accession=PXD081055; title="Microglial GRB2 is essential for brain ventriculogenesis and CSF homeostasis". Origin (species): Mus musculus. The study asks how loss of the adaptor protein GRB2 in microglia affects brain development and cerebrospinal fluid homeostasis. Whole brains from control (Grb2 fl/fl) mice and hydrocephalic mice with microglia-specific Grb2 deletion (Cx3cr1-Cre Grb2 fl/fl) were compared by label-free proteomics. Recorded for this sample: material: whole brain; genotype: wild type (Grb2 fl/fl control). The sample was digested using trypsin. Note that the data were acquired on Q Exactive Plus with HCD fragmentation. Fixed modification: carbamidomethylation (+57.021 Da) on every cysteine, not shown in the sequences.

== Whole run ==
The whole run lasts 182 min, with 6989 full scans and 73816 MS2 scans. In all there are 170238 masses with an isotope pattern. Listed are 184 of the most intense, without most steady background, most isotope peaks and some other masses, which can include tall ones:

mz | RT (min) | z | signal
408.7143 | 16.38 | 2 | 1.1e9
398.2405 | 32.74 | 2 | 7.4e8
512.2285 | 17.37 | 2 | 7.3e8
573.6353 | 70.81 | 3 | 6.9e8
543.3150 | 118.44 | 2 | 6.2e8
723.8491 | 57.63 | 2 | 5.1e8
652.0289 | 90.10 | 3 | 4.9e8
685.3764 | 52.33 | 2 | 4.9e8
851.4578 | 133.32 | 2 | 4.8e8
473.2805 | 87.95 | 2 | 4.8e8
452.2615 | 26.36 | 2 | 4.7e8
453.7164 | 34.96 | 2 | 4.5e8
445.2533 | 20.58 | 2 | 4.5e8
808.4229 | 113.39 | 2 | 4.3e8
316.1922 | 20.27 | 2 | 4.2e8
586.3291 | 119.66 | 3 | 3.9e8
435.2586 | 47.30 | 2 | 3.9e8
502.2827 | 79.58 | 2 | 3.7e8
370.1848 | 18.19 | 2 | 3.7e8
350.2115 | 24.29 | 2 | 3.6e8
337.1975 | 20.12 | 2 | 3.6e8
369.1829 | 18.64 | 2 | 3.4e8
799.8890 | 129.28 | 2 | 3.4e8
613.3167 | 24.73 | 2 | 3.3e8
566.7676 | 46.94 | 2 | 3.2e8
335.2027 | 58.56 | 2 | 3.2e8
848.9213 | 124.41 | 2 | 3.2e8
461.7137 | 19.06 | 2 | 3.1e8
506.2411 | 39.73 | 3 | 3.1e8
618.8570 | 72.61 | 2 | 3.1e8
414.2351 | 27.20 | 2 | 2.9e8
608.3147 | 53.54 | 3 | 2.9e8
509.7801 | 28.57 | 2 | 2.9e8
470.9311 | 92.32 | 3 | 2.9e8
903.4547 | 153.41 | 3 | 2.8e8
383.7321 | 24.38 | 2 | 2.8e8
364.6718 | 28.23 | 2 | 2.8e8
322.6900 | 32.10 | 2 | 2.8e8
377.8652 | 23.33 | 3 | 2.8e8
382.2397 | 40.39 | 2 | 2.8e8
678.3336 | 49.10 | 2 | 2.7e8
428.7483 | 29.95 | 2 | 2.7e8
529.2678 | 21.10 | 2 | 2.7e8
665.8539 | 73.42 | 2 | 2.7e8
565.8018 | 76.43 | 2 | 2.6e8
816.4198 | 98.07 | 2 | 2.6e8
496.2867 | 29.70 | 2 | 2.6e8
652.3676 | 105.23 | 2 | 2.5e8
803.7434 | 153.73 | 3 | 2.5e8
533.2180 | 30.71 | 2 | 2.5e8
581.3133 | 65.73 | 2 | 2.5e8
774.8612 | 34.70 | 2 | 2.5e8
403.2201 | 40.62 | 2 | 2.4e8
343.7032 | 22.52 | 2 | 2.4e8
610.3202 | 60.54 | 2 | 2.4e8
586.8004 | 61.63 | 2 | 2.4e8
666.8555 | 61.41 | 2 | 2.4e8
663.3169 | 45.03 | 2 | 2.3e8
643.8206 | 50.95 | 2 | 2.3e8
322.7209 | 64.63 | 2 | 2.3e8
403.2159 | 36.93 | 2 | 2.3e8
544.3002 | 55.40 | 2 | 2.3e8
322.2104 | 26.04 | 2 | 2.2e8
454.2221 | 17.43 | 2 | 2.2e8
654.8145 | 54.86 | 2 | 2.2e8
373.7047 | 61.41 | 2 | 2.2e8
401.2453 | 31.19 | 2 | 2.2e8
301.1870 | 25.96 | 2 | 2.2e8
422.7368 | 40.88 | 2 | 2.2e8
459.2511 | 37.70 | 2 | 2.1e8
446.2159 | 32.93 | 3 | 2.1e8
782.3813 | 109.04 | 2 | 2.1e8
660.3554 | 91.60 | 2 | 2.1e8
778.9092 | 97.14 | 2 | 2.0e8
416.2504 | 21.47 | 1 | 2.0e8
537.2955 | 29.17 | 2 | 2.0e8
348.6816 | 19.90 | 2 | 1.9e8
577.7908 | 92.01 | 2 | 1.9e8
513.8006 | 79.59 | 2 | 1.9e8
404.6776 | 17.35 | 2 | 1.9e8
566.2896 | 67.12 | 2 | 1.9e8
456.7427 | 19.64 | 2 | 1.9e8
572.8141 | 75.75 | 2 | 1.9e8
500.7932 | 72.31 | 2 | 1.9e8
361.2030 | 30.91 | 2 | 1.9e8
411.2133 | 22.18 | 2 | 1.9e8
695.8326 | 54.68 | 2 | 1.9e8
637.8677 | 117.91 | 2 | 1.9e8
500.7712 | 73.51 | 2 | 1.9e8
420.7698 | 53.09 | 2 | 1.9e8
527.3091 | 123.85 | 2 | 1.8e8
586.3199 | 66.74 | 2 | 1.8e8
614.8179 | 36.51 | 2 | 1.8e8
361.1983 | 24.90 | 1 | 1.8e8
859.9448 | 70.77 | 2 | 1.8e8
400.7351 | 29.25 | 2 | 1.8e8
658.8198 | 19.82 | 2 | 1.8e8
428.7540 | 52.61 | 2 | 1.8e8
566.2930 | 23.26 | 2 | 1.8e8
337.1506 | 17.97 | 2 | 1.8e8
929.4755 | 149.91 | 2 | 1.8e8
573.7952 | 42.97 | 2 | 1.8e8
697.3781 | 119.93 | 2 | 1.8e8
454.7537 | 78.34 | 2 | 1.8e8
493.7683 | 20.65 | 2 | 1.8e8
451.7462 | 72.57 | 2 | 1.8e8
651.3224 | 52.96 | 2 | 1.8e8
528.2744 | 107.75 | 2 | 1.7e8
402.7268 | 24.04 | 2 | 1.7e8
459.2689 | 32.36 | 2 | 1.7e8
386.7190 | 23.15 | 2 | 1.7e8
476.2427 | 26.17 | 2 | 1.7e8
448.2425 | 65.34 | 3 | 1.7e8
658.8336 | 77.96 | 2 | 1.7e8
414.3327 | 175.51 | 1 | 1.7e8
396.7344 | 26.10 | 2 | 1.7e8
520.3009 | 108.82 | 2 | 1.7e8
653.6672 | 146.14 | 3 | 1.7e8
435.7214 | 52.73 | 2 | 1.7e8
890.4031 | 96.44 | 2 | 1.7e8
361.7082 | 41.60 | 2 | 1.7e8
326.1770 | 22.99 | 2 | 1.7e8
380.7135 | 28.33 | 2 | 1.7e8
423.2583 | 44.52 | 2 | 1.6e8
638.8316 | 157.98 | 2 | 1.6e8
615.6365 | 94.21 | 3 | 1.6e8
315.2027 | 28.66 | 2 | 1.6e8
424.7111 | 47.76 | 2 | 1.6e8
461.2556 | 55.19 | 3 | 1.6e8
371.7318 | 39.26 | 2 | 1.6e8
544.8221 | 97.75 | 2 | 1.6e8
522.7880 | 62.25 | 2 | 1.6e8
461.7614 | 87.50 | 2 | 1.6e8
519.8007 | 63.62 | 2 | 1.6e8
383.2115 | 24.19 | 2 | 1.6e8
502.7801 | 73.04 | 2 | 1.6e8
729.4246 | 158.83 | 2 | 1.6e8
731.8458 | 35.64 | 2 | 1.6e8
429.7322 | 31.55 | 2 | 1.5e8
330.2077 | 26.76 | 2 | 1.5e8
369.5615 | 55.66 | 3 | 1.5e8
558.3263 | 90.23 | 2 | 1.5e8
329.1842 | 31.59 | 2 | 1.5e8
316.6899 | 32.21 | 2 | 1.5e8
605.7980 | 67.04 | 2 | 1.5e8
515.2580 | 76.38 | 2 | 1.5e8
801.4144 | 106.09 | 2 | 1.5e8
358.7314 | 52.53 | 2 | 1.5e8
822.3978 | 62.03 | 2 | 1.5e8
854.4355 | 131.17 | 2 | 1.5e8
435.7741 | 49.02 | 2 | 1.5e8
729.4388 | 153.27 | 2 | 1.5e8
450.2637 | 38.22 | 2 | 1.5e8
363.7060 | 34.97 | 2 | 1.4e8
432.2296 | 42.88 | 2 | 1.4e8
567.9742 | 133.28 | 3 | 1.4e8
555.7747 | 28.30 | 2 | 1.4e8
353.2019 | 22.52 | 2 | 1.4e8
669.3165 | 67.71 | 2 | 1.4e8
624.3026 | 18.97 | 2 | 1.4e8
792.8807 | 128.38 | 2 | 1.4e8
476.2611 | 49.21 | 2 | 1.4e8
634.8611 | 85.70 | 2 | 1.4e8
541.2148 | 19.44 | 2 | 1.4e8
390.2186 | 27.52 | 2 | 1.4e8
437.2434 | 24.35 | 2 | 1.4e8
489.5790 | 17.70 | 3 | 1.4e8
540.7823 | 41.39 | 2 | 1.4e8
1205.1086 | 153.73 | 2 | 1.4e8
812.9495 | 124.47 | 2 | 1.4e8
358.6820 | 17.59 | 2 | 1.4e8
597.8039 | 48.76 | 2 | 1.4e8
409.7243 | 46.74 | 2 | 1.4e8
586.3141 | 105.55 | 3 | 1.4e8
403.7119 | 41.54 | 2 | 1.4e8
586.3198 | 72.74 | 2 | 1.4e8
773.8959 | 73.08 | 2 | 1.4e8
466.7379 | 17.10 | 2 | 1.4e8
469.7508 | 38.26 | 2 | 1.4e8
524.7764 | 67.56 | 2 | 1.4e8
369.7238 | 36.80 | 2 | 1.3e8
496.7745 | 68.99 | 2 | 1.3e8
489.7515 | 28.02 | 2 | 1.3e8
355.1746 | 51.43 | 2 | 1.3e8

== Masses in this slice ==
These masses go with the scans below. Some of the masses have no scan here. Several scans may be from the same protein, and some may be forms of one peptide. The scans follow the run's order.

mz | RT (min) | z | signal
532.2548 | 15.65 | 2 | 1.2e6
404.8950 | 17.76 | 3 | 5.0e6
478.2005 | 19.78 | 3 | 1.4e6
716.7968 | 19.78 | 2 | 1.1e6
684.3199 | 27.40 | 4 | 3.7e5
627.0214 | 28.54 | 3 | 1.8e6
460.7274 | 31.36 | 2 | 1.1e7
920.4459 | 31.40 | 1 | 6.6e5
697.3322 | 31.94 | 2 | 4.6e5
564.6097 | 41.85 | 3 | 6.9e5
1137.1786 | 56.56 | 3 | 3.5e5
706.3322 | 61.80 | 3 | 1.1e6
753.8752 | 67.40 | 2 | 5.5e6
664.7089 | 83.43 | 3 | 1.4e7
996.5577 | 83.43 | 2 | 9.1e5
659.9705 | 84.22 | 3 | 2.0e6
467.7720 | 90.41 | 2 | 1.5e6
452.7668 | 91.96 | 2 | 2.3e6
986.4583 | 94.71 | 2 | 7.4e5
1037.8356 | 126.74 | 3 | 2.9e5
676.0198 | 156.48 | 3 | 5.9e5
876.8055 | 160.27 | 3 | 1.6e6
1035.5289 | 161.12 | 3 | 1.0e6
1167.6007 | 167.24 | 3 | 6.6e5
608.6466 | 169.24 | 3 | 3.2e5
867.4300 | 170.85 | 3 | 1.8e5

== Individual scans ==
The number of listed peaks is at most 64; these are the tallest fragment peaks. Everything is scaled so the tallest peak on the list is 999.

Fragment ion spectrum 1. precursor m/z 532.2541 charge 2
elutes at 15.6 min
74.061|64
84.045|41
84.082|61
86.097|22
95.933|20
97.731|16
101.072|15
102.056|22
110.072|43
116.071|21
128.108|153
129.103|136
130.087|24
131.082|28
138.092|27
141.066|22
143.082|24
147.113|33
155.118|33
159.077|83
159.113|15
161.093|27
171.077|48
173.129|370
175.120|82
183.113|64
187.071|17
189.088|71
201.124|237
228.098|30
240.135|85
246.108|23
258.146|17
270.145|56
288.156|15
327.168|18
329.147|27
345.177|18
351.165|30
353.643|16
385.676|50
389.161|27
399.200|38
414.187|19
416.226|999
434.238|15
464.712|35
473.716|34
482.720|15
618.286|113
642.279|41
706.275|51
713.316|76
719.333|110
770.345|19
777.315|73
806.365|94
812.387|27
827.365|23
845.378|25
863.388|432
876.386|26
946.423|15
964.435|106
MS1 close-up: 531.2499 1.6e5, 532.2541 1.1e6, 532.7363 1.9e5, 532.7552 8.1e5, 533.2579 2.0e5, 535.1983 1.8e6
Suggested sequence: VTGSTSDPGSR
Posterior probability: 99%
From: Ubiquitin carboxyl-terminal hydrolase CYLD (Cyld, Q80TQ2)
Peak assignments:
y1: 175.120
y4: 416.226
y6: 618.286
y7: 719.333
y8: 806.365
y9: 863.388
y10: 964.435
y10^2+: 482.720
b2: 201.124
b3: 258.146
b4: 345.177
y4-NH3: 399.200
y7-H2O^2+: 351.165
y9-H2O: 845.378
y10-H2O: 946.423
y10-H2O^2+: 473.716
b2-H2O: 183.113
b3-H2O: 240.135
b4-H2O: 327.168
a2: 173.129
int. TG-CO: 131.082
int. TG-H2O: 141.066
int. TG: 159.077
int. ST-CO: 161.093
int. ST-H2O: 171.077
int. ST: 189.088
int. TGS-H2O: 228.098
int. TGS: 246.108
T immonium: 74.061

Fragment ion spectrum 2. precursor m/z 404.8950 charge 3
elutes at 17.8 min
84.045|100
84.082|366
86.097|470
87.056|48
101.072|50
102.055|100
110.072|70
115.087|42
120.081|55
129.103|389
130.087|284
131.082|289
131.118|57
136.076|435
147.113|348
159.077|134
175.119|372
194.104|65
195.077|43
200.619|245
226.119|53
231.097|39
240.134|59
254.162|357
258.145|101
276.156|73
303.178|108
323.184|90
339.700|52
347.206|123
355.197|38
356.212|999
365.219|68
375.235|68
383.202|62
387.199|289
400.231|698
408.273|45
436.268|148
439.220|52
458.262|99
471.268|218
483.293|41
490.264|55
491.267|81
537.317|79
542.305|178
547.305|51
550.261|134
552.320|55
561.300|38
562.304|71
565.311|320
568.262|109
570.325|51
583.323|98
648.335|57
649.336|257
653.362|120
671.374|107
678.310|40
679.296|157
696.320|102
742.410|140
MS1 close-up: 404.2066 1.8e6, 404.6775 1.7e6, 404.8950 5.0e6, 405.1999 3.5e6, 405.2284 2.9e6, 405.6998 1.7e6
Suggested sequence: KPLGSSTAAPQR
Posterior probability: 99%
From: Microtubule-associated protein RP/EB family member 1 (Mapre1, Q61166)
Peak assignments:
y1: 175.119
y2: 303.178
y3: 400.231
y3^2+: 200.619
y4: 471.268
y5: 542.305
b5: 483.293
b6: 570.325
b7: 671.374
b8: 742.410
y3-NH3: 383.202
b6-H2O: 552.320
b7-H2O: 653.362
int. AAP: 240.134
int. LGS: 258.145
int. PLGS: 355.197
Q-NH3 immonium: 84.045
K-NH3 immonium: 84.082
L/I immonium: 86.097
Q immonium: 101.072

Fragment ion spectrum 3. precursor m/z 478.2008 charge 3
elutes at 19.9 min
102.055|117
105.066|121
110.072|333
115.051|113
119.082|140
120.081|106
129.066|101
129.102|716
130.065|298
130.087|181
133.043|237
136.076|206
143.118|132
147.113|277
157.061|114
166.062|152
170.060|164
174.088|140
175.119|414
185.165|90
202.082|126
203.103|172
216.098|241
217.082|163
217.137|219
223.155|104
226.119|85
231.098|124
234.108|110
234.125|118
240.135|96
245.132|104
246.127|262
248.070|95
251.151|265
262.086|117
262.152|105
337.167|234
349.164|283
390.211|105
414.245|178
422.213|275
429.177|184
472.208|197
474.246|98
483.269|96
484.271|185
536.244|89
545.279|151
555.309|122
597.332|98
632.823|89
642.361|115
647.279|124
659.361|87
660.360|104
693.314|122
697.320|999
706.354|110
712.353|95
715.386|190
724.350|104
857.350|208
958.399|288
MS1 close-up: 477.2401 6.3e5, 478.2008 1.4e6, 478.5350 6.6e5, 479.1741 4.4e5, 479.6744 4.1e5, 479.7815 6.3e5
Suggested sequence: NSCITCPQCHR
Posterior probability: 99%
From: E3 ubiquitin-protein ligase TRIM9 (Trim9, Q8C7M3)
Peak assignments:
y1: 175.119
y3: 472.208
y5: 697.320
y5^2+: 349.164
y6: 857.350
y6^2+: 429.177
y7: 958.399
y8^2+: 536.244
b2: 202.082
a2: 174.088
H immonium: 110.072
C(cam) immonium: 133.043

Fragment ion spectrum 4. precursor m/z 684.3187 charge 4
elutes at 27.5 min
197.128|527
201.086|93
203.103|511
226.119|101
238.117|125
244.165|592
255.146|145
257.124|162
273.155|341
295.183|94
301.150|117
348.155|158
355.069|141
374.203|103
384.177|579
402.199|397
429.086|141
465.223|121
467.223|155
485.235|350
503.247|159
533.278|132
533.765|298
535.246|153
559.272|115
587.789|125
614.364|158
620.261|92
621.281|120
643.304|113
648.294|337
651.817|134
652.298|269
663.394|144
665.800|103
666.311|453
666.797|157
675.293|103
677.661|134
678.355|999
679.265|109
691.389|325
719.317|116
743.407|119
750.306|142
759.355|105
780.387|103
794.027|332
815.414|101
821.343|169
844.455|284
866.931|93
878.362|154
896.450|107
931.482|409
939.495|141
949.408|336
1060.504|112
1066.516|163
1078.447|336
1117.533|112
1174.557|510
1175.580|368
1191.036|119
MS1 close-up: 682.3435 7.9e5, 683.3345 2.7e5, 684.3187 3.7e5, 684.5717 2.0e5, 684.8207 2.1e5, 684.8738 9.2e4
Suggested sequence: ASPVPEDHAEAAGAEQGGESTEGNAKPK
Posterior probability: 90%
From: Opioid growth factor receptor-like protein 1 (Ogfrl1, Q8VE52)
Peak assignments:
y2: 244.165
y6: 614.364
y7: 743.407
y8: 844.455
y9: 931.482
y11: 1117.533
y11^2+: 559.272
y12: 1174.557
y12^2+: 587.789
y13^2+: 651.817
y24^3+: 794.027
b14^2+: 652.298
b3-H2O: 238.117
b14-H2O^2+: 643.304
int. PEDHAE: 679.265

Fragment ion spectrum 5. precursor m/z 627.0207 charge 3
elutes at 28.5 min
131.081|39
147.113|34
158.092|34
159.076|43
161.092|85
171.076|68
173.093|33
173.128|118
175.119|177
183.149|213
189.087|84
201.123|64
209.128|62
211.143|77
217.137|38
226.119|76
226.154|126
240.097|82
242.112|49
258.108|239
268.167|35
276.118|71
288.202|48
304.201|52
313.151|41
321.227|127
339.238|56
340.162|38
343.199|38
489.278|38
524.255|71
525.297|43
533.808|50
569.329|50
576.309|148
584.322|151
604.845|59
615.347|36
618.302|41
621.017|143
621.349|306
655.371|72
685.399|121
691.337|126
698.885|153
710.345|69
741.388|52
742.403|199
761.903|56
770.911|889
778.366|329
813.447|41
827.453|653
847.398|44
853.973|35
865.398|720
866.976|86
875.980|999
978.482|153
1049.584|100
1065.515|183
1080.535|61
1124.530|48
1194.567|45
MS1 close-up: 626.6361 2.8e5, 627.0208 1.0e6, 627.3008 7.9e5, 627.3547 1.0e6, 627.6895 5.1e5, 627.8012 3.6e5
Against scan 2, the neutral mass is about 666.38 Da heavier. Recurring here: scan 2's b8 and y1. Shifted by that mass, divided by the ion's charge: that scan's y3^2+ to 533.808 (y9^2+ here).
Suggested sequence: KPLGSSTAAPQRPIATQR
Posterior probability: 99%
From: Microtubule-associated protein RP/EB family member 1 (Mapre1, Q61166)
Peak assignments:
y1: 175.119
y6: 685.399
y6^2+: 343.199
y9^2+: 533.808
y10^2+: 569.329
y11^2+: 604.845
y12^2+: 655.371
y13^2+: 698.885
y15^2+: 770.911
y16^2+: 827.453
y17^2+: 875.980
y17^3+: 584.322
b2: 226.154
b3: 339.238
b8: 742.403
b9: 813.447
y1-NH3: 158.092
y9-NH3: 1049.584
y9-NH3^2+: 525.297
y15-H2O^2+: 761.903
y17-H2O^2+: 866.976
b2-NH3: 209.128
b3-H2O: 321.227
parent-H2O^3+: 621.017
parent-NH3^3+: 621.349
int. TA: 173.093
int. PL-CO: 183.149
int. PL: 211.143
int. PQ: 226.119
int. PLG: 268.167
Likely also present: TSSLSSDSSNLR (2+), giving b2 189.087, b3 276.118, y2 288.202, y4 489.278, y5 576.309, y6 691.337, y7 778.366, y8 865.398, y9 978.482, y10 1065.515

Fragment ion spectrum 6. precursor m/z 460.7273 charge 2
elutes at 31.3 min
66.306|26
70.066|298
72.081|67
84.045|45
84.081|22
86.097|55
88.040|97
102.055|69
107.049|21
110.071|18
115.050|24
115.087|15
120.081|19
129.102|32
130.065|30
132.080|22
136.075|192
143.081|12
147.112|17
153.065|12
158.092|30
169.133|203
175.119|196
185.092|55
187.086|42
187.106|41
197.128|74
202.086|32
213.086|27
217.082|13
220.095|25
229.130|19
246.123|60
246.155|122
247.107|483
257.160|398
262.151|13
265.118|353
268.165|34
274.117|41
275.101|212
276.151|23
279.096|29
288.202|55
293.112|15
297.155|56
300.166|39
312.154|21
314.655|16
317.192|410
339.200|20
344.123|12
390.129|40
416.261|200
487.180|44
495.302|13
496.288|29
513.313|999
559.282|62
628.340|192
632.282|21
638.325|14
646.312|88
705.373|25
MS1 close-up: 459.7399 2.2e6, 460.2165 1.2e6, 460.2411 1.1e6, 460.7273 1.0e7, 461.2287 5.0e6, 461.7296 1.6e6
Suggested sequence: EYDPVAAR
Posterior probability: 99%
From: Microtubule-associated protein RP/EB family member 1 (Mapre1, Q61166)
Peak assignments:
y1: 175.119
y2: 246.155
y3: 317.192
y4: 416.261
y5: 513.313
y5^2+: 257.160
y6: 628.340
b2: 293.112
y1-NH3: 158.092
y2-NH3: 229.130
y3-NH3: 300.166
y5-NH3: 496.288
b2-H2O: 275.101
b3-H2O: 390.129
b4-H2O: 487.180
a1: 102.055
a2: 265.118
int. AA-CO: 115.087
int. AA: 143.081
int. PV-CO: 169.133
int. DP-CO: 185.092
int. PV: 197.128
int. DP: 213.086
int. PVA: 268.165
int. YD: 279.096
int. DPV: 312.154
int. PVAA: 339.200
P immonium: 70.066
V immonium: 72.081
E-H2O immonium: 84.045
D immonium: 88.040
Y immonium: 136.075

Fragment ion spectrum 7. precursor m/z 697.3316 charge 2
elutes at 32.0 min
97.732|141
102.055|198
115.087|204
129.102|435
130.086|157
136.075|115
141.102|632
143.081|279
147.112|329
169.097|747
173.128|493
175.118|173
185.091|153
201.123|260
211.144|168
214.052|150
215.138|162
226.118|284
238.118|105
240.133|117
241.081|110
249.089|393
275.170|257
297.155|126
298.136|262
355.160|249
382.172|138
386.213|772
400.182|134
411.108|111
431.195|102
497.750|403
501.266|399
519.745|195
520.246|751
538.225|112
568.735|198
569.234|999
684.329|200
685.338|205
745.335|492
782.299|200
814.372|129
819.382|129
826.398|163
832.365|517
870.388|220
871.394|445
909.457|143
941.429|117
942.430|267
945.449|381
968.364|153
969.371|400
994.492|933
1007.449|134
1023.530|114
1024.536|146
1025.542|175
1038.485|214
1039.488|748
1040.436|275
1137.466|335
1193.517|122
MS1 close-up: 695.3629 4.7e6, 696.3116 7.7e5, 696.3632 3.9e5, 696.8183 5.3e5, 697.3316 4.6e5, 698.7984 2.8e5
Suggested sequence: TVTM[+15.9949]ISPEDEQK
Posterior probability: 99%
From: Uncharacterized protein KIAA0513 (Kiaa0513, Q8R0A7)
Peak assignments:
y1: 147.112
y2: 275.170
y6: 745.335
y7: 832.365
y8: 945.449
b2: 201.123
y1-H2O: 129.102
y1-NH3: 130.086
b4-H2O: 431.195
a2: 173.128
E immonium: 102.055

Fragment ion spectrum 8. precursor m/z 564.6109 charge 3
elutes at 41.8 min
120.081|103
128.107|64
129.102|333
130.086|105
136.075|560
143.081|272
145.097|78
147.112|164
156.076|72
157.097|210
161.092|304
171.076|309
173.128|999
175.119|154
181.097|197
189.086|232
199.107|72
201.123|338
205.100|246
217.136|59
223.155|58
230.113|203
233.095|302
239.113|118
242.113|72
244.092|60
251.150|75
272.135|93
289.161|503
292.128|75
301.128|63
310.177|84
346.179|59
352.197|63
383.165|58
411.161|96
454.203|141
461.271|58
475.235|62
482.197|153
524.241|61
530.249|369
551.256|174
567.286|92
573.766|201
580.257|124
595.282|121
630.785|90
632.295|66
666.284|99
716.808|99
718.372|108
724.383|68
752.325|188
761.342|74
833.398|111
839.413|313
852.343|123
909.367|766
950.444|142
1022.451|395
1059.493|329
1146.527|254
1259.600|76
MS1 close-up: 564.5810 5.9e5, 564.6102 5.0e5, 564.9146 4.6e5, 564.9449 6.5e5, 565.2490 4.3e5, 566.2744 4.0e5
Suggested sequence: TVTMISPEDEQKGEK
Posterior probability: 99%
From: Uncharacterized protein KIAA0513 (Kiaa0513, Q8R0A7)
Peak assignments:
y1: 147.112
y4: 461.271
y6: 718.372
y7: 833.398
y9: 1059.493
y9^2+: 530.249
y10: 1146.527
y10^2+: 573.766
y11: 1259.600
b2: 201.123
y1-H2O: 129.102
y1-NH3: 130.086
a2: 173.128
int. TMI: 346.179

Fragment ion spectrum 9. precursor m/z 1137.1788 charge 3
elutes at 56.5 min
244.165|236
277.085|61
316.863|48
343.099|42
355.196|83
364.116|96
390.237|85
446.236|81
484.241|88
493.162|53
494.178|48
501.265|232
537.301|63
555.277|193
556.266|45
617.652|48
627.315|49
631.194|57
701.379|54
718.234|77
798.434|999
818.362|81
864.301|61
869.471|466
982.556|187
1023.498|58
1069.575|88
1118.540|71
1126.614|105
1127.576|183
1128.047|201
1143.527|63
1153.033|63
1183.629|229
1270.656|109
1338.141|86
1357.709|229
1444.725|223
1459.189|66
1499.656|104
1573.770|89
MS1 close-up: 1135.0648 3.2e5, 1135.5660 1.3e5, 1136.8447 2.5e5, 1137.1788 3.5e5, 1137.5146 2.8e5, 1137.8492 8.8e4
Suggested sequence: SEM[+15.9949]ENQEQIEESKEQESSSGGSLAPTVQEPK with an M+1 precursor
Posterior probability: 75%
Competing matches: SEM[+15.9949]ENQEQ[+0.9840]IEESKEQESSSGGSLAPTVQEPK (5%); SEM[+15.9949]ENQEQIEESKEQ[+0.9840]ESSSGGSLAPTVQEPK (5%)
From: Protein disulfide-isomerase TMX3 (Tmx3, Q8BXZ1)
Peak assignments, assuming the first:
y2: 244.165
y4: 501.265
y6: 701.379
y7: 798.434
y8: 869.471
y9: 982.556
y10: 1069.575
y11: 1126.614
y12: 1183.629
y13: 1270.656
y15: 1444.725
y16: 1573.770
y20^2+: 1023.498
b3: 364.116
b4: 493.162
b7: 864.301
y3-H2O: 355.196
y4-NH3: 484.241
y13-NH3^2+: 627.315
y22-H2O^2+: 1143.527
b6-NH3: 718.234
int. EM[+15.9949]: 277.085
int. PTVQE: 555.277

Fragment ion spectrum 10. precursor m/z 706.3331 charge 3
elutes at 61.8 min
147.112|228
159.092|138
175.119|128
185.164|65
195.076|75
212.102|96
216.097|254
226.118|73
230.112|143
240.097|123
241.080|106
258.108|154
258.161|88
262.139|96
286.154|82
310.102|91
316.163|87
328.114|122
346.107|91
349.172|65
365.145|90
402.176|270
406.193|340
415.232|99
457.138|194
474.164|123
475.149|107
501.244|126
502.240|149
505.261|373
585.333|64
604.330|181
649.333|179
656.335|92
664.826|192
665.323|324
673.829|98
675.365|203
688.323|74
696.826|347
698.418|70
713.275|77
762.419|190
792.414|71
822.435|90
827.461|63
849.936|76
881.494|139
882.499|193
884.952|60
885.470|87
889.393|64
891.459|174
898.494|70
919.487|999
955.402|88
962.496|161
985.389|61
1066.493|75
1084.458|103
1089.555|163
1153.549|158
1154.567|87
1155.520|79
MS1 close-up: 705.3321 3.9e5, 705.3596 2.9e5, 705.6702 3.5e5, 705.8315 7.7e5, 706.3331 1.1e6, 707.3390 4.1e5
Suggested sequence: KNPGVGN[+0.9840]GDDEAAELM[+15.9949]QQVK
Posterior probability: 75%
Competing matches: KN[+0.9840]PGVGNGDDEAAELM[+15.9949]QQVK (5%)
From: Microtubule-associated protein RP/EB family member 1 (Mapre1, Q61166), if the peptide is right
Peak assignments, assuming the first:
y1: 147.112
y5: 649.333
y6: 762.419
y7: 891.459
y8: 962.496
y12^2+: 696.826
y17^2+: 889.393
b10: 955.402
b11: 1084.458
y5-CH4SO: 585.333
y6-CH4SO: 698.418
y7-CH4SO: 827.461
y8-CH4SO: 898.494
b2-NH3: 226.118

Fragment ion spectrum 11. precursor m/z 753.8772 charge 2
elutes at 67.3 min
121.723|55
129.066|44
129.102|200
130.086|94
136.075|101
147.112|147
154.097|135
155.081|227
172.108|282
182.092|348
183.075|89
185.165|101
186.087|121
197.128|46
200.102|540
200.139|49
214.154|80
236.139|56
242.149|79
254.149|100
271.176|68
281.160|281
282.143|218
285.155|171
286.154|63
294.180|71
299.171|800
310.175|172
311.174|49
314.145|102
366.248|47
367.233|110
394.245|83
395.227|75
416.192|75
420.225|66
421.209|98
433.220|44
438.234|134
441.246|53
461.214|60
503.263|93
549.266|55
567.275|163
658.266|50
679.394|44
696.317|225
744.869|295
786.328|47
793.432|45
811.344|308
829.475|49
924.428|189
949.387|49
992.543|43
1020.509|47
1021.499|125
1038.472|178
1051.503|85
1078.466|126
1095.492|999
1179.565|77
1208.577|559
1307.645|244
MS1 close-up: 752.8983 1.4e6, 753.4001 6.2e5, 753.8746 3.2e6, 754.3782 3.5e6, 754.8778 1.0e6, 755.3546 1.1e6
Suggested sequence: QAVIGNLDEEQYK
Posterior probability: 99%
From: Uncharacterized protein KIAA0513 (Kiaa0513, Q8R0A7)
Peak assignments:
y1: 147.112
y2: 310.175
y3: 438.234
y4: 567.275
y5: 696.317
y6: 811.344
y7: 924.428
y8: 1038.472
y9: 1095.492
y10: 1208.577
y11: 1307.645
b2: 200.102
b3: 299.171
y1-H2O: 129.102
y1-NH3: 130.086
y3-H2O: 420.225
y3-NH3: 421.209
y4-H2O: 549.266
y9-NH3: 1078.466
b2-H2O: 182.092
b2-NH3: 183.075
b3-H2O: 281.160
b3-NH3: 282.143
b4-H2O: 394.245
b4-NH3: 395.227
b10-H2O: 1051.503
b11-H2O: 1179.565
a2: 172.108
a3: 271.176
parent-H2O^2+: 744.869
int. IGN: 285.155
Y immonium: 136.075

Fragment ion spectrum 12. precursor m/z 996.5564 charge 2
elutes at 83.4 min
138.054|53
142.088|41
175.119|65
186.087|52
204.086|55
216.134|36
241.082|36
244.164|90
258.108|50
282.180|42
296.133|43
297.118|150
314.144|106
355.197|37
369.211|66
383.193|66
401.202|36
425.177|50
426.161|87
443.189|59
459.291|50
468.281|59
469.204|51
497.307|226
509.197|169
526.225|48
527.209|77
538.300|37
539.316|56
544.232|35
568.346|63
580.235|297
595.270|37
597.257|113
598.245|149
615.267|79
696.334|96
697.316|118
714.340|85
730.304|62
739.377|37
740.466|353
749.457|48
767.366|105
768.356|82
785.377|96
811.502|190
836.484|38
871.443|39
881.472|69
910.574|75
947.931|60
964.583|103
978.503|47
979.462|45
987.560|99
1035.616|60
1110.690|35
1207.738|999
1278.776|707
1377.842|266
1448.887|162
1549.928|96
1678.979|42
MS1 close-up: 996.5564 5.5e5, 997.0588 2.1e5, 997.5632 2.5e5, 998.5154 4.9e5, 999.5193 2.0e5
Suggested sequence: QGQETAVAPSLVAPALSKPK
Posterior probability: 99%
From: Microtubule-associated protein RP/EB family member 1 (Mapre1, Q61166)
Peak assignments:
y2: 244.164
y4: 459.291
y7: 740.466
y8: 811.502
y9: 910.574
y11: 1110.690
y12: 1207.738
y13: 1278.776
y14: 1377.842
y15: 1448.887
y16: 1549.928
y17: 1678.979
b2: 186.087
b3: 314.144
b4: 443.189
b5: 544.232
b6: 615.267
b7: 714.340
b8: 785.377
b3-H2O: 296.133
b3-NH3: 297.118
b4-H2O: 425.177
b4-NH3: 426.161
b5-H2O: 526.225
b5-NH3: 527.209
b6-H2O: 597.257
b6-NH3: 598.245
b7-H2O: 696.334
b7-NH3: 697.316
b8-H2O: 767.366
b8-NH3: 768.356
parent-H2O^2+: 987.560
int. SK: 216.134
int. QE: 258.108
int. PAL: 282.180
int. VAPS: 355.197
int. APSL: 369.211
int. ETAV: 401.202
int. PSLVA: 468.281
int. PALSK: 497.307

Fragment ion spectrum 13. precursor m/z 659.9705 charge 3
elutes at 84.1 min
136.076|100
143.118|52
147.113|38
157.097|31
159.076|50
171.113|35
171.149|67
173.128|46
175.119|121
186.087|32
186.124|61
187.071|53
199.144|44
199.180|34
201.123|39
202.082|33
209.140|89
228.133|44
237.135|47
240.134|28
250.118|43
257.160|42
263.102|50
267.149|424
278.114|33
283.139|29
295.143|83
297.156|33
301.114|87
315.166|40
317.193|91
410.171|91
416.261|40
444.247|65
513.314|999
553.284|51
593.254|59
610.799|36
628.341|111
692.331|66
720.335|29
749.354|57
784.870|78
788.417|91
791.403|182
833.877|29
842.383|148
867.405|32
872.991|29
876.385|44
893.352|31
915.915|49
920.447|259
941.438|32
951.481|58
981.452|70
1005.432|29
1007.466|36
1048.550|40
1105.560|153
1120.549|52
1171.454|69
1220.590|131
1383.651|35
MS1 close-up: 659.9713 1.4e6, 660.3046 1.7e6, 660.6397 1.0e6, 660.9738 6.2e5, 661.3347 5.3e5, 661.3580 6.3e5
Against scan 6, the neutral mass is about 1057.45 Da heavier. The peaks in common include scan 6's y1, y3, y4, y5, y5^2+ and y6.
Suggested sequence: FFDANYDGKEYDPVAAR
Posterior probability: 99%
From: Microtubule-associated protein RP/EB family member 1 (Mapre1, Q61166)
Peak assignments:
y1: 175.119
y3: 317.193
y4: 416.261
y5: 513.314
y5^2+: 257.160
y6: 628.341
y7: 791.403
y8: 920.447
y9: 1048.550
y10: 1105.560
y10^2+: 553.284
y11: 1220.590
y11^2+: 610.799
y12: 1383.651
y12^2+: 692.331
y13^2+: 749.354
y14^2+: 784.870
y15^2+: 842.383
y16^2+: 915.915
b2: 295.143
b3: 410.171
y15-NH3^2+: 833.877
a2: 267.149
int. VA-CO: 143.118
int. DA-CO: 159.076
int. VA: 171.113
int. AN: 186.087
int. GK: 186.124
int. DA: 187.071
int. NY-CO: 250.118
int. FD: 263.102
int. NY: 278.114
int. GKE-H2O: 297.156
int. DAN: 301.114
int. GKE: 315.166
Y immonium: 136.076

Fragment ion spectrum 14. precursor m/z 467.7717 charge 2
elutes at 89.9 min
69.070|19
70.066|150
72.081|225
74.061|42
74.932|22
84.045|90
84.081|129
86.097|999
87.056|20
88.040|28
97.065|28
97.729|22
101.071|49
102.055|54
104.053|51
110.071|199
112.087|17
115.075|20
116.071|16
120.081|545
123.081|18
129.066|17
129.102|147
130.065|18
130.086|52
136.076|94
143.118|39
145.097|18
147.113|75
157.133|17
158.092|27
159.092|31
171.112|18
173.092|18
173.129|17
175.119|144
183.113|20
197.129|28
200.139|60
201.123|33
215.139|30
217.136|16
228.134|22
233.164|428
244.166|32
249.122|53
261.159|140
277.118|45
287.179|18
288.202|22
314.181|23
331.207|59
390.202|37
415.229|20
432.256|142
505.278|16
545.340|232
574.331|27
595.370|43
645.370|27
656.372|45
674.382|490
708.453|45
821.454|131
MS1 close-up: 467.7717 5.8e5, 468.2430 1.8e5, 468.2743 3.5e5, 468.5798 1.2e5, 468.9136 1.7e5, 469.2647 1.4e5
Suggested sequence: LFELTGVR
Posterior probability: 99%
From: VIP36-like protein (Lman2l, P59481)
Peak assignments:
y1: 175.119
y3: 331.207
y4: 432.256
y5: 545.340
y6: 674.382
y7: 821.454
b2: 261.159
b3: 390.202
y1-NH3: 158.092
y3-NH3: 314.181
y4-NH3: 415.229
y6-H2O: 656.372
a2: 233.164
int. LT-H2O: 197.129
int. LT: 215.139
int. FE-CO: 249.122
int. FE: 277.118
V immonium: 72.081
T immonium: 74.061
E-H2O immonium: 84.045
L/I immonium: 86.097
E immonium: 102.055
R-NH3 immonium: 112.087
F immonium: 120.081

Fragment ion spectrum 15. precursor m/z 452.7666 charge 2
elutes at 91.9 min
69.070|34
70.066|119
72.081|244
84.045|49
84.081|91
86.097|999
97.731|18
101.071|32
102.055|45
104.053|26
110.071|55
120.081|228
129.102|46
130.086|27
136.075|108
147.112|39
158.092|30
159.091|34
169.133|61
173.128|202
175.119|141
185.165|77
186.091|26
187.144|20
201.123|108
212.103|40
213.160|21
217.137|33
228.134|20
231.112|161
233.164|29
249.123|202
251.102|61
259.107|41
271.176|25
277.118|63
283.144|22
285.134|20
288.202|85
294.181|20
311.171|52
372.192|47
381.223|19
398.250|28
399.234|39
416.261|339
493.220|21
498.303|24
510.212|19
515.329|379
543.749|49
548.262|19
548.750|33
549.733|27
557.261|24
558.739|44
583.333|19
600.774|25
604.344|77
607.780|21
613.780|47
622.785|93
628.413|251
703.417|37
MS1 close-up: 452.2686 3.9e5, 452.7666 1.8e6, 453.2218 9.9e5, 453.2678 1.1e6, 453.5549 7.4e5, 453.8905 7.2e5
Suggested sequence: EFLVQLR
Posterior probability: 99%
From: E3 ubiquitin-protein ligase TRIM9 (Trim9, Q8C7M3)
Peak assignments:
y1: 175.119
y2: 288.202
y3: 416.261
y4: 515.329
y5: 628.413
b2: 277.118
y1-NH3: 158.092
y2-NH3: 271.176
y3-H2O: 398.250
y3-NH3: 399.234
y4-NH3: 498.303
b2-H2O: 259.107
b3-H2O: 372.192
a1: 102.055
a2: 249.123
int. LV-CO: 185.165
int. LV: 213.160
int. VQ: 228.134
V immonium: 72.081
E-H2O immonium: 84.045
L/I immonium: 86.097
Q immonium: 101.071
F immonium: 120.081

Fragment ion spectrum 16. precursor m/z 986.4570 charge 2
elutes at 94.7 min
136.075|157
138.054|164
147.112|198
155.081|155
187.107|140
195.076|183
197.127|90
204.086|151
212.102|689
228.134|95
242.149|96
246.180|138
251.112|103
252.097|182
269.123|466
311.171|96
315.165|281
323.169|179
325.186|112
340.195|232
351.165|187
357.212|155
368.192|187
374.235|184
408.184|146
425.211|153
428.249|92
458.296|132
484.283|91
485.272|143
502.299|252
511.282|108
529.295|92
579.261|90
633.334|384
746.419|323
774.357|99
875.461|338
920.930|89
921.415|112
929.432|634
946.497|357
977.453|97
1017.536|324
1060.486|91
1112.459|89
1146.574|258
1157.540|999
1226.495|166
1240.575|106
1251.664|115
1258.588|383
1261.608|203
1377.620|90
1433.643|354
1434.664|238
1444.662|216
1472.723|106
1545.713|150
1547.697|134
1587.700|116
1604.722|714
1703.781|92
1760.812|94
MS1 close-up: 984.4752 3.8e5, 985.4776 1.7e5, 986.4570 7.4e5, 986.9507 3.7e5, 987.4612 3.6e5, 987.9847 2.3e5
Suggested sequence: NPGVGNGDDEAAELMQQVK
Posterior probability: 99%
From: Microtubule-associated protein RP/EB family member 1 (Mapre1, Q61166)
Peak assignments:
y1: 147.112
y2: 246.180
y3: 374.235
y4: 502.299
y5: 633.334
y6: 746.419
y7: 875.461
y8: 946.497
y9: 1017.536
y10: 1146.574
y11: 1261.608
y13: 1433.643
y14: 1547.697
y14^2+: 774.357
y15: 1604.722
y16: 1703.781
y17: 1760.812
y18^2+: 929.432
b2: 212.102
b3: 269.123
b4: 368.192
b5: 425.211
b13: 1226.495
y3-NH3: 357.212
y4-H2O: 484.283
y4-NH3: 485.272
y15-NH3: 1587.700
y18-NH3^2+: 920.930
b2-NH3: 195.076
b3-H2O: 251.112
b3-NH3: 252.097
b4-NH3: 351.165
b5-NH3: 408.184
a4: 340.195
parent-H2O^2+: 977.453
int. PG: 155.081
int. QV: 228.134
int. PGVG: 311.171
Likely also present: SVQLTWTPGDDNNSPITK (2+), giving b2 187.107, b3 315.165, b4 428.249, y4 458.296, b5 529.295, y10 1060.486, y11 1157.540, y12 1258.588, y13 1444.662, y14 1545.713

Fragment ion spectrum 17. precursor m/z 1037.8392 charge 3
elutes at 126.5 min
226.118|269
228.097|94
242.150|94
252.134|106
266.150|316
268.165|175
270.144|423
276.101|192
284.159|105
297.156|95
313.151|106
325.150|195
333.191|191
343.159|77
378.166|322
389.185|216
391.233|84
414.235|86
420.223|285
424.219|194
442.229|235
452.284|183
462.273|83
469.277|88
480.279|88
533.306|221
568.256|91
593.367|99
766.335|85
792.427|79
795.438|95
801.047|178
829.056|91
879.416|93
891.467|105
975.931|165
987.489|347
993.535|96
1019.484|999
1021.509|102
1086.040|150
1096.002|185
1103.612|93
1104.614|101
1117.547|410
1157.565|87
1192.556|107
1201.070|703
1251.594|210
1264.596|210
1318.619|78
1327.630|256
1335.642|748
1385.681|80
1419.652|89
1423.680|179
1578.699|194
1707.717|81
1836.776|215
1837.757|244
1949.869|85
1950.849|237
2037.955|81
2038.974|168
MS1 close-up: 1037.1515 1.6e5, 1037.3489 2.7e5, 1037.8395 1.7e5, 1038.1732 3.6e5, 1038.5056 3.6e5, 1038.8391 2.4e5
Suggested sequence: ASSPVPATPILQLEECCTHNNSATLSWK
Posterior probability: 99%
From: E3 ubiquitin-protein ligase TRIM9 (Trim9, Q8C7M3)
Peak assignments:
y2: 333.191
y3: 420.223
y4: 533.306
y7: 792.427
y10: 1157.565
y13: 1578.699
y14: 1707.717
y15: 1836.776
y16: 1949.869
y18^2+: 1096.002
y20^2+: 1201.070
y21^2+: 1251.594
y23^2+: 1335.642
b4: 343.159
b5: 442.229
y20-NH3^2+: 1192.556
b3-H2O: 228.097
b4-H2O: 325.150
b5-H2O: 424.219
a5: 414.235
int. PAT-H2O: 252.134
int. SPV-H2O: 266.150
int. VPA: 268.165
int. PAT: 270.144
int. SPV: 284.159
int. PILQ: 452.284
int. PATPI: 480.279
int. PATPIL: 593.367

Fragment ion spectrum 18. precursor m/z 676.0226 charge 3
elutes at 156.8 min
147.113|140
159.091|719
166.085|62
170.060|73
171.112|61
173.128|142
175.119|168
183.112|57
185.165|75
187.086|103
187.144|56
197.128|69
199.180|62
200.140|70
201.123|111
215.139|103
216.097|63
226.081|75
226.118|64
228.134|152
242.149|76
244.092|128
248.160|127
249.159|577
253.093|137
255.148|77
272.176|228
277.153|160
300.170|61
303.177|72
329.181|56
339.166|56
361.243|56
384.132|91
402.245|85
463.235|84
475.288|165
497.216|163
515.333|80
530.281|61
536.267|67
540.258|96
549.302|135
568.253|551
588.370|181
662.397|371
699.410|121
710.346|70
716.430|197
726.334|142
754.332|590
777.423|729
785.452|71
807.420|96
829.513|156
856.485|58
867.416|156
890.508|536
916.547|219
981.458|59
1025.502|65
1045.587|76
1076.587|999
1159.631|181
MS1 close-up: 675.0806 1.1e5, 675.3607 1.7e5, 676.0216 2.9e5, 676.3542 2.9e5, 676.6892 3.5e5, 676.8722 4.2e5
Suggested sequence: HDMLAWINESLQLNLTK
Posterior probability: 99%
From: Microtubule-associated protein RP/EB family member 1 (Mapre1, Q61166)
Peak assignments:
y1: 147.113
y2: 248.160
y3: 361.243
y4: 475.288
y5: 588.370
y6: 716.430
y7: 829.513
y8: 916.547
y9: 1045.587
y10: 1159.631
b2: 253.093
b3: 384.132
b4: 497.216
b5: 568.253
b6: 754.332
b7: 867.416
b8: 981.458
a5: 540.258
a6: 726.334
int. SLQ: 329.181
W immonium: 159.091

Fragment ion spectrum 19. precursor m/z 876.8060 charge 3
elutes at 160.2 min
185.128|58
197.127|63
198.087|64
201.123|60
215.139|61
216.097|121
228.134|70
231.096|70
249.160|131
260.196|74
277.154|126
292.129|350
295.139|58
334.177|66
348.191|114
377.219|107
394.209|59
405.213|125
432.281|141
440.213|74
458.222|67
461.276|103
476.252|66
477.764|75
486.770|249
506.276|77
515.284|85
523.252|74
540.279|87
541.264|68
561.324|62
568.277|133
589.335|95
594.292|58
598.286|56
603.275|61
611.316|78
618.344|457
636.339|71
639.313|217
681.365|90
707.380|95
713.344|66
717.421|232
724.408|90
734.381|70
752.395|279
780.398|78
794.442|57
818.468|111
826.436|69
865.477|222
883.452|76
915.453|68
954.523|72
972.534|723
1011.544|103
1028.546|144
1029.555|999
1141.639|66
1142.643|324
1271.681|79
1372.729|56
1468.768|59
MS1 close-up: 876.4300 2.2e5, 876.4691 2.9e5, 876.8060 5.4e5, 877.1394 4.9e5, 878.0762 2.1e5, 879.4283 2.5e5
Suggested sequence: AGYLYALLYLNTEIGPGTVGETAIK with an M+1 precursor
Posterior probability: 99%
From: LanC-like protein 2 (Lancl2, Q9JJK2)
Peak assignments:
y2: 260.196
y4: 432.281
y5: 561.324
y6: 618.344
y8: 818.468
y10: 972.534
y10^2+: 486.770
y11: 1029.555
y11^2+: 515.284
y12: 1142.643
y13: 1271.681
y13^2+: 636.339
y14: 1372.729
b3: 292.129
b4: 405.213
b5: 568.277
b6: 639.313
b7: 752.395
b8: 865.477
b9: 1028.546
y10-H2O: 954.523
y10-H2O^2+: 477.764
y11-H2O: 1011.544
y11-H2O^2+: 506.276
y15-H2O: 1468.768
b7-H2O: 734.381
a4: 377.219
a5: 540.279
a6: 611.316
int. AL: 185.128
int. NT-H2O: 198.087
int. TV: 201.123
int. NT: 216.097
int. LN: 228.134
int. TE: 231.096
int. YL-CO: 249.160
int. YL: 277.154
int. GYL: 334.177
int. LYA: 348.191
int. LNTE: 458.222
int. LYAL: 461.276
int. PGTVGE: 541.264

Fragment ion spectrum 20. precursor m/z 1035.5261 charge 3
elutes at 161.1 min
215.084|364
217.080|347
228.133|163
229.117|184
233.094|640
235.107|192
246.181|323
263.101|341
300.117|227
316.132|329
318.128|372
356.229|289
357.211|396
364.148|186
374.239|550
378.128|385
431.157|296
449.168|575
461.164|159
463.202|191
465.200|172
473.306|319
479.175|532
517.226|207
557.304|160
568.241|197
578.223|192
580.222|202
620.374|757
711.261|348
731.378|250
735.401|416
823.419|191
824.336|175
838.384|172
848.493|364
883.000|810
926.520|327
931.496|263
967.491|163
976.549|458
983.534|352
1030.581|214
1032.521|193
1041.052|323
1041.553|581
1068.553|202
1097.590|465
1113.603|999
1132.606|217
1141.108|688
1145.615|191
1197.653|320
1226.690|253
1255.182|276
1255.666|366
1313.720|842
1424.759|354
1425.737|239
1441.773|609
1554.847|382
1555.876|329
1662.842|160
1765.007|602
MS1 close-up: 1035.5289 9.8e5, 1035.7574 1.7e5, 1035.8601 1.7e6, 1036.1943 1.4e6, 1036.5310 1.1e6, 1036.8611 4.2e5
Suggested sequence: MTTDFDLSLDNSPLLQSIHQLDFVQVK
Posterior probability: 99%
From: E3 ubiquitin-protein ligase TRIM9 (Trim9, Q8C7M3)
Peak assignments:
y2: 246.181
y3: 374.239
y4: 473.306
y5: 620.374
y6: 735.401
y7: 848.493
y8: 976.549
y9: 1113.603
y9^2+: 557.304
y10: 1226.690
y11: 1313.720
y12: 1441.773
y13: 1554.847
y15: 1765.007
y15^2+: 883.000
y16^2+: 926.520
y17^2+: 983.534
y18^2+: 1041.052
y19^2+: 1097.590
y20^2+: 1141.108
y21^2+: 1197.653
b2: 233.094
b4: 449.168
b6: 711.261
b7: 824.336
y3-H2O: 356.229
y3-NH3: 357.211
y12-NH3: 1424.759
y20-NH3^2+: 1132.606
b2-H2O: 215.084
b3-H2O: 316.132
b4-H2O: 431.157
b5-H2O: 578.223
int. TD: 217.080
int. VQ: 228.133
int. DL: 229.117
int. DF-CO: 235.107
int. DF: 263.101
int. TTD-H2O: 300.117
int. TTD: 318.128
int. TDF: 364.148
int. DFD: 378.128
int. TTDF: 465.200
int. TDFD: 479.175
y18^2+ M+1: 1041.553

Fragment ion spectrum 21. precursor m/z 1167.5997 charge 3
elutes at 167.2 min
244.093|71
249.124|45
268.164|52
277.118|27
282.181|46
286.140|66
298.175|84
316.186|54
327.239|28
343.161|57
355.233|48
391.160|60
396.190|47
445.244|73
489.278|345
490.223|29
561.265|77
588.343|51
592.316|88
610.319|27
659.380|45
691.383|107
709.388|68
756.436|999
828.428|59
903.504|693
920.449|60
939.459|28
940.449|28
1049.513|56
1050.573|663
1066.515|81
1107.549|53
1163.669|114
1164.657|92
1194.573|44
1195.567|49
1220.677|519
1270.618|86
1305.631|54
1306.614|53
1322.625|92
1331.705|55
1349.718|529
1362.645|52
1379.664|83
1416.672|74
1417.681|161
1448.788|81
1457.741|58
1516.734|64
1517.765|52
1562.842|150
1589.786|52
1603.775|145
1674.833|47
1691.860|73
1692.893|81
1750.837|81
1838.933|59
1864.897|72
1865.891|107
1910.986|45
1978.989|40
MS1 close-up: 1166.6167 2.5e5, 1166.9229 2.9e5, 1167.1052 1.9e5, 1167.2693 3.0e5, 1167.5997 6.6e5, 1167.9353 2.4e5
Suggested sequence: TLTFFVNNEQQGPIAFENVEGLFFPAVSLNR with an M+2 precursor
Posterior probability: 99%
From: E3 ubiquitin-protein ligase TRIM9 (Trim9, Q8C7M3)
Peak assignments:
y4: 489.278
y5: 588.343
y6: 659.380
y7: 756.436
y8: 903.504
y9: 1050.573
y10: 1163.669
y11: 1220.677
y12: 1349.718
y13: 1448.788
y14: 1562.842
y15: 1691.860
y16: 1838.933
b3: 316.186
b5: 610.319
b6: 709.388
b9: 1066.515
b10: 1194.573
b11: 1322.625
b12: 1379.664
b14: 1589.786
y12-H2O: 1331.705
y15-NH3: 1674.833
b3-H2O: 298.175
b4-H2O: 445.244
b5-H2O: 592.316
b6-H2O: 691.383
b8-NH3: 920.449
b12-NH3: 1362.645
int. NE: 244.093
int. TF: 249.124
int. GPI: 268.164
int. FE: 277.118
int. PIA: 282.181
int. VEG: 286.140
int. ENV: 343.161
int. FEN: 391.160
int. TFF: 396.190
b10 M+1: 1195.567

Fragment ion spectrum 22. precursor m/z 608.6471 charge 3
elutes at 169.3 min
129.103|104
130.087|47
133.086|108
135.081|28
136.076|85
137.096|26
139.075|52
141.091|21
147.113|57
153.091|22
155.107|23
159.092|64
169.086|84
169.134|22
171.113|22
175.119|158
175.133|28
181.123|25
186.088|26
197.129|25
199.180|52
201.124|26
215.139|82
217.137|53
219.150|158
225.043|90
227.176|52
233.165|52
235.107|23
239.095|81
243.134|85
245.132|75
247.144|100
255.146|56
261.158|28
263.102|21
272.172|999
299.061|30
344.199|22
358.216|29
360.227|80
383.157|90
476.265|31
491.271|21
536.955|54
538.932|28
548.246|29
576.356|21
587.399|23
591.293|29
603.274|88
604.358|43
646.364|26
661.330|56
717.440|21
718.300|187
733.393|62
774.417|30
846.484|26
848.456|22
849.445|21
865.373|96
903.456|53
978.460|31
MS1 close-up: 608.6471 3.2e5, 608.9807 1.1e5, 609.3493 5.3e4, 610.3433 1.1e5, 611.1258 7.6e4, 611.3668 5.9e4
Suggested sequence: FVLMLLELFDSEDPR
Posterior probability: 99%
From: Serine/threonine-protein phosphatase 2A 56 kDa regulatory subunit beta isoform (Ppp2r5b, Q6PD28)
Peak assignments:
y1: 175.119
y2: 272.172
y5: 603.274
y6: 718.300
y7: 865.373
y8: 978.460
b2: 247.144
b3: 360.227
b4: 491.271
b5: 604.358
b6: 717.440
b7: 846.484
y2-NH3: 255.146
a2: 219.150
a5: 576.356
int. LL-CO: 199.180
int. LE-CO: 215.139
int. LM-CO: 217.137
int. LL: 227.176
int. LF-CO: 233.165
int. FD-CO: 235.107
int. LE: 243.134
int. LM: 245.132
int. LF: 261.158
int. FD: 263.102
int. VLM: 344.199
int. LML: 358.216

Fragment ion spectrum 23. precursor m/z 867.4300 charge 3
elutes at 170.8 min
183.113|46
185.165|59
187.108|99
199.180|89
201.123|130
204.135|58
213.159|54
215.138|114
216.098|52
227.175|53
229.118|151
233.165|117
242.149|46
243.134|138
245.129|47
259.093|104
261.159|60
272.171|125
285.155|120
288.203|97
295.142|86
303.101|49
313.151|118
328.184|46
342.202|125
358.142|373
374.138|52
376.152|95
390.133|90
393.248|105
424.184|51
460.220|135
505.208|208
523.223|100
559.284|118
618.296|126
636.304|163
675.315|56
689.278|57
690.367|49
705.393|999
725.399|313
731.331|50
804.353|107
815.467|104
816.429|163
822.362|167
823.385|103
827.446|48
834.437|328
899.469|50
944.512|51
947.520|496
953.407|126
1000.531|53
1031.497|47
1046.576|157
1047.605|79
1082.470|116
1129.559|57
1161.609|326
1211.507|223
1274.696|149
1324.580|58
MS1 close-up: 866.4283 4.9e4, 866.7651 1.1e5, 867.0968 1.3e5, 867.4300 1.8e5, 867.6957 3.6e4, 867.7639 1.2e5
Suggested sequence: EVM[+15.9949]FLGEMEEILDVIEPSQFVK with an M+2 precursor
Posterior probability: 99%
From: Serine/threonine-protein phosphatase 2A 56 kDa regulatory subunit beta isoform (Ppp2r5b, Q6PD28)
Peak assignments:
y3: 393.248
y4^2+: 261.159
y6: 705.393
y7: 834.437
y8: 947.520
y9: 1046.576
y10: 1161.609
y11: 1274.696
b2: 229.118
b3: 376.152
b4: 523.223
b5: 636.304
b7: 822.362
b8: 953.407
b10: 1211.507
b11: 1324.580
y7-H2O: 816.429
b3-H2O: 358.142
b4-H2O: 505.208
b5-H2O: 618.296
b6-H2O: 675.315
b7-H2O: 804.353
a2: 201.123
int. VI-CO: 185.165
int. IL-CO: 199.180
int. VI: 213.159
int. EI-CO: 215.138
int. SQ: 216.098
int. IL: 227.175
int. EI: 243.134
int. EE: 259.093
int. PSQ-H2O: 295.142
int. PSQ: 313.151
int. LDV: 328.184
int. ILD: 342.202
int. EME: 390.133
int. PSQF: 460.220
int. PSQFV: 559.284

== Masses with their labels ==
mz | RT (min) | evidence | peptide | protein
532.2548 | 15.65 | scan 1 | VTGSTSDPGSR | Cyld
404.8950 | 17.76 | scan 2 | KPLGSSTAAPQR | Mapre1
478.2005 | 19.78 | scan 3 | NSCITCPQCHR | Trim9
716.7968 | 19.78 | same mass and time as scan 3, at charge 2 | NSCITCPQCHR | Trim9
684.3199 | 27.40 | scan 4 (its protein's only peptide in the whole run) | ASPVPEDHAEAAGAEQGGESTEGNAKPK | Ogfrl1 (rests on one peptide)
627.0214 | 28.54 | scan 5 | KPLGSSTAAPQRPIATQR | Mapre1
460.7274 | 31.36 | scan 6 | EYDPVAAR | Mapre1
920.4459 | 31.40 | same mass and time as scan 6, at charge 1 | EYDPVAAR | Mapre1
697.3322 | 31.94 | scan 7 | TVTM[+15.9949]ISPEDEQK | Kiaa0513
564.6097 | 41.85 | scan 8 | TVTMISPEDEQKGEK | Kiaa0513
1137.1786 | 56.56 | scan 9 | SEM[+15.9949]ENQEQIEESKEQESSSGGSLAPTVQEPK with an M+1 precursor (modification uncertain) | Tmx3
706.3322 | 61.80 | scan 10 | KNPGVGN[+0.9840]GDDEAAELM[+15.9949]QQVK (uncertain) | Mapre1, if the peptide is right
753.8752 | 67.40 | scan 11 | QAVIGNLDEEQYK | Kiaa0513
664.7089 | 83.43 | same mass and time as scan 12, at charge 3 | QGQETAVAPSLVAPALSKPK | Mapre1
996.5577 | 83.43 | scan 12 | QGQETAVAPSLVAPALSKPK | Mapre1
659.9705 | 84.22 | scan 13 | FFDANYDGKEYDPVAAR | Mapre1
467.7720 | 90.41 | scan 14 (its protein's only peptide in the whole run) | LFELTGVR | Lman2l (rests on one peptide)
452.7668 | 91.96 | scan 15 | EFLVQLR | Trim9
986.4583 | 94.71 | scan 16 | NPGVGNGDDEAAELMQQVK | Mapre1
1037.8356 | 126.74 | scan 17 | ASSPVPATPILQLEECCTHNNSATLSWK | Trim9
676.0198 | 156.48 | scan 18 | HDMLAWINESLQLNLTK | Mapre1
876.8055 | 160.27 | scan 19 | AGYLYALLYLNTEIGPGTVGETAIK with an M+1 precursor | Lancl2
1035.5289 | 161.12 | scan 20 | MTTDFDLSLDNSPLLQSIHQLDFVQVK | Trim9
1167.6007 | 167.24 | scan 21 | TLTFFVNNEQQGPIAFENVEGLFFPAVSLNR with an M+2 precursor | Trim9
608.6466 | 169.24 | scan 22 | FVLMLLELFDSEDPR | Ppp2r5b
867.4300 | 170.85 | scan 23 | EVM[+15.9949]FLGEMEEILDVIEPSQFVK with an M+2 precursor | Ppp2r5b

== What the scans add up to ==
- Scans 2, 5, 6, 12, 13, 16 and 18: 7 peptides of Microtubule-associated protein RP/EB family member 1 (Mapre1, Q61166). These scans cover residues 18-34, 114-168 and 183-201 of its 268 residues. Scan 10 may belong here too.
- Scans 3, 15, 17, 20 and 21: 5 peptides of E3 ubiquitin-protein ligase TRIM9 (Trim9, Q8C7M3). These scans cover residues 123-133, 293-299, 409-463 and 753-783 of its 817 residues.
- Scans 7, 8 and 11: 3 peptides of Uncharacterized protein KIAA0513 (Kiaa0513, Q8R0A7). These scans cover residues 270-284 and 383-395 of its 407 residues.
- Scans 22 and 23: 2 peptides of Serine/threonine-protein phosphatase 2A 56 kDa regulatory subunit beta isoform (Ppp2r5b, Q6PD28). These scans cover residues 194-208 and 332-353 of its 497 residues.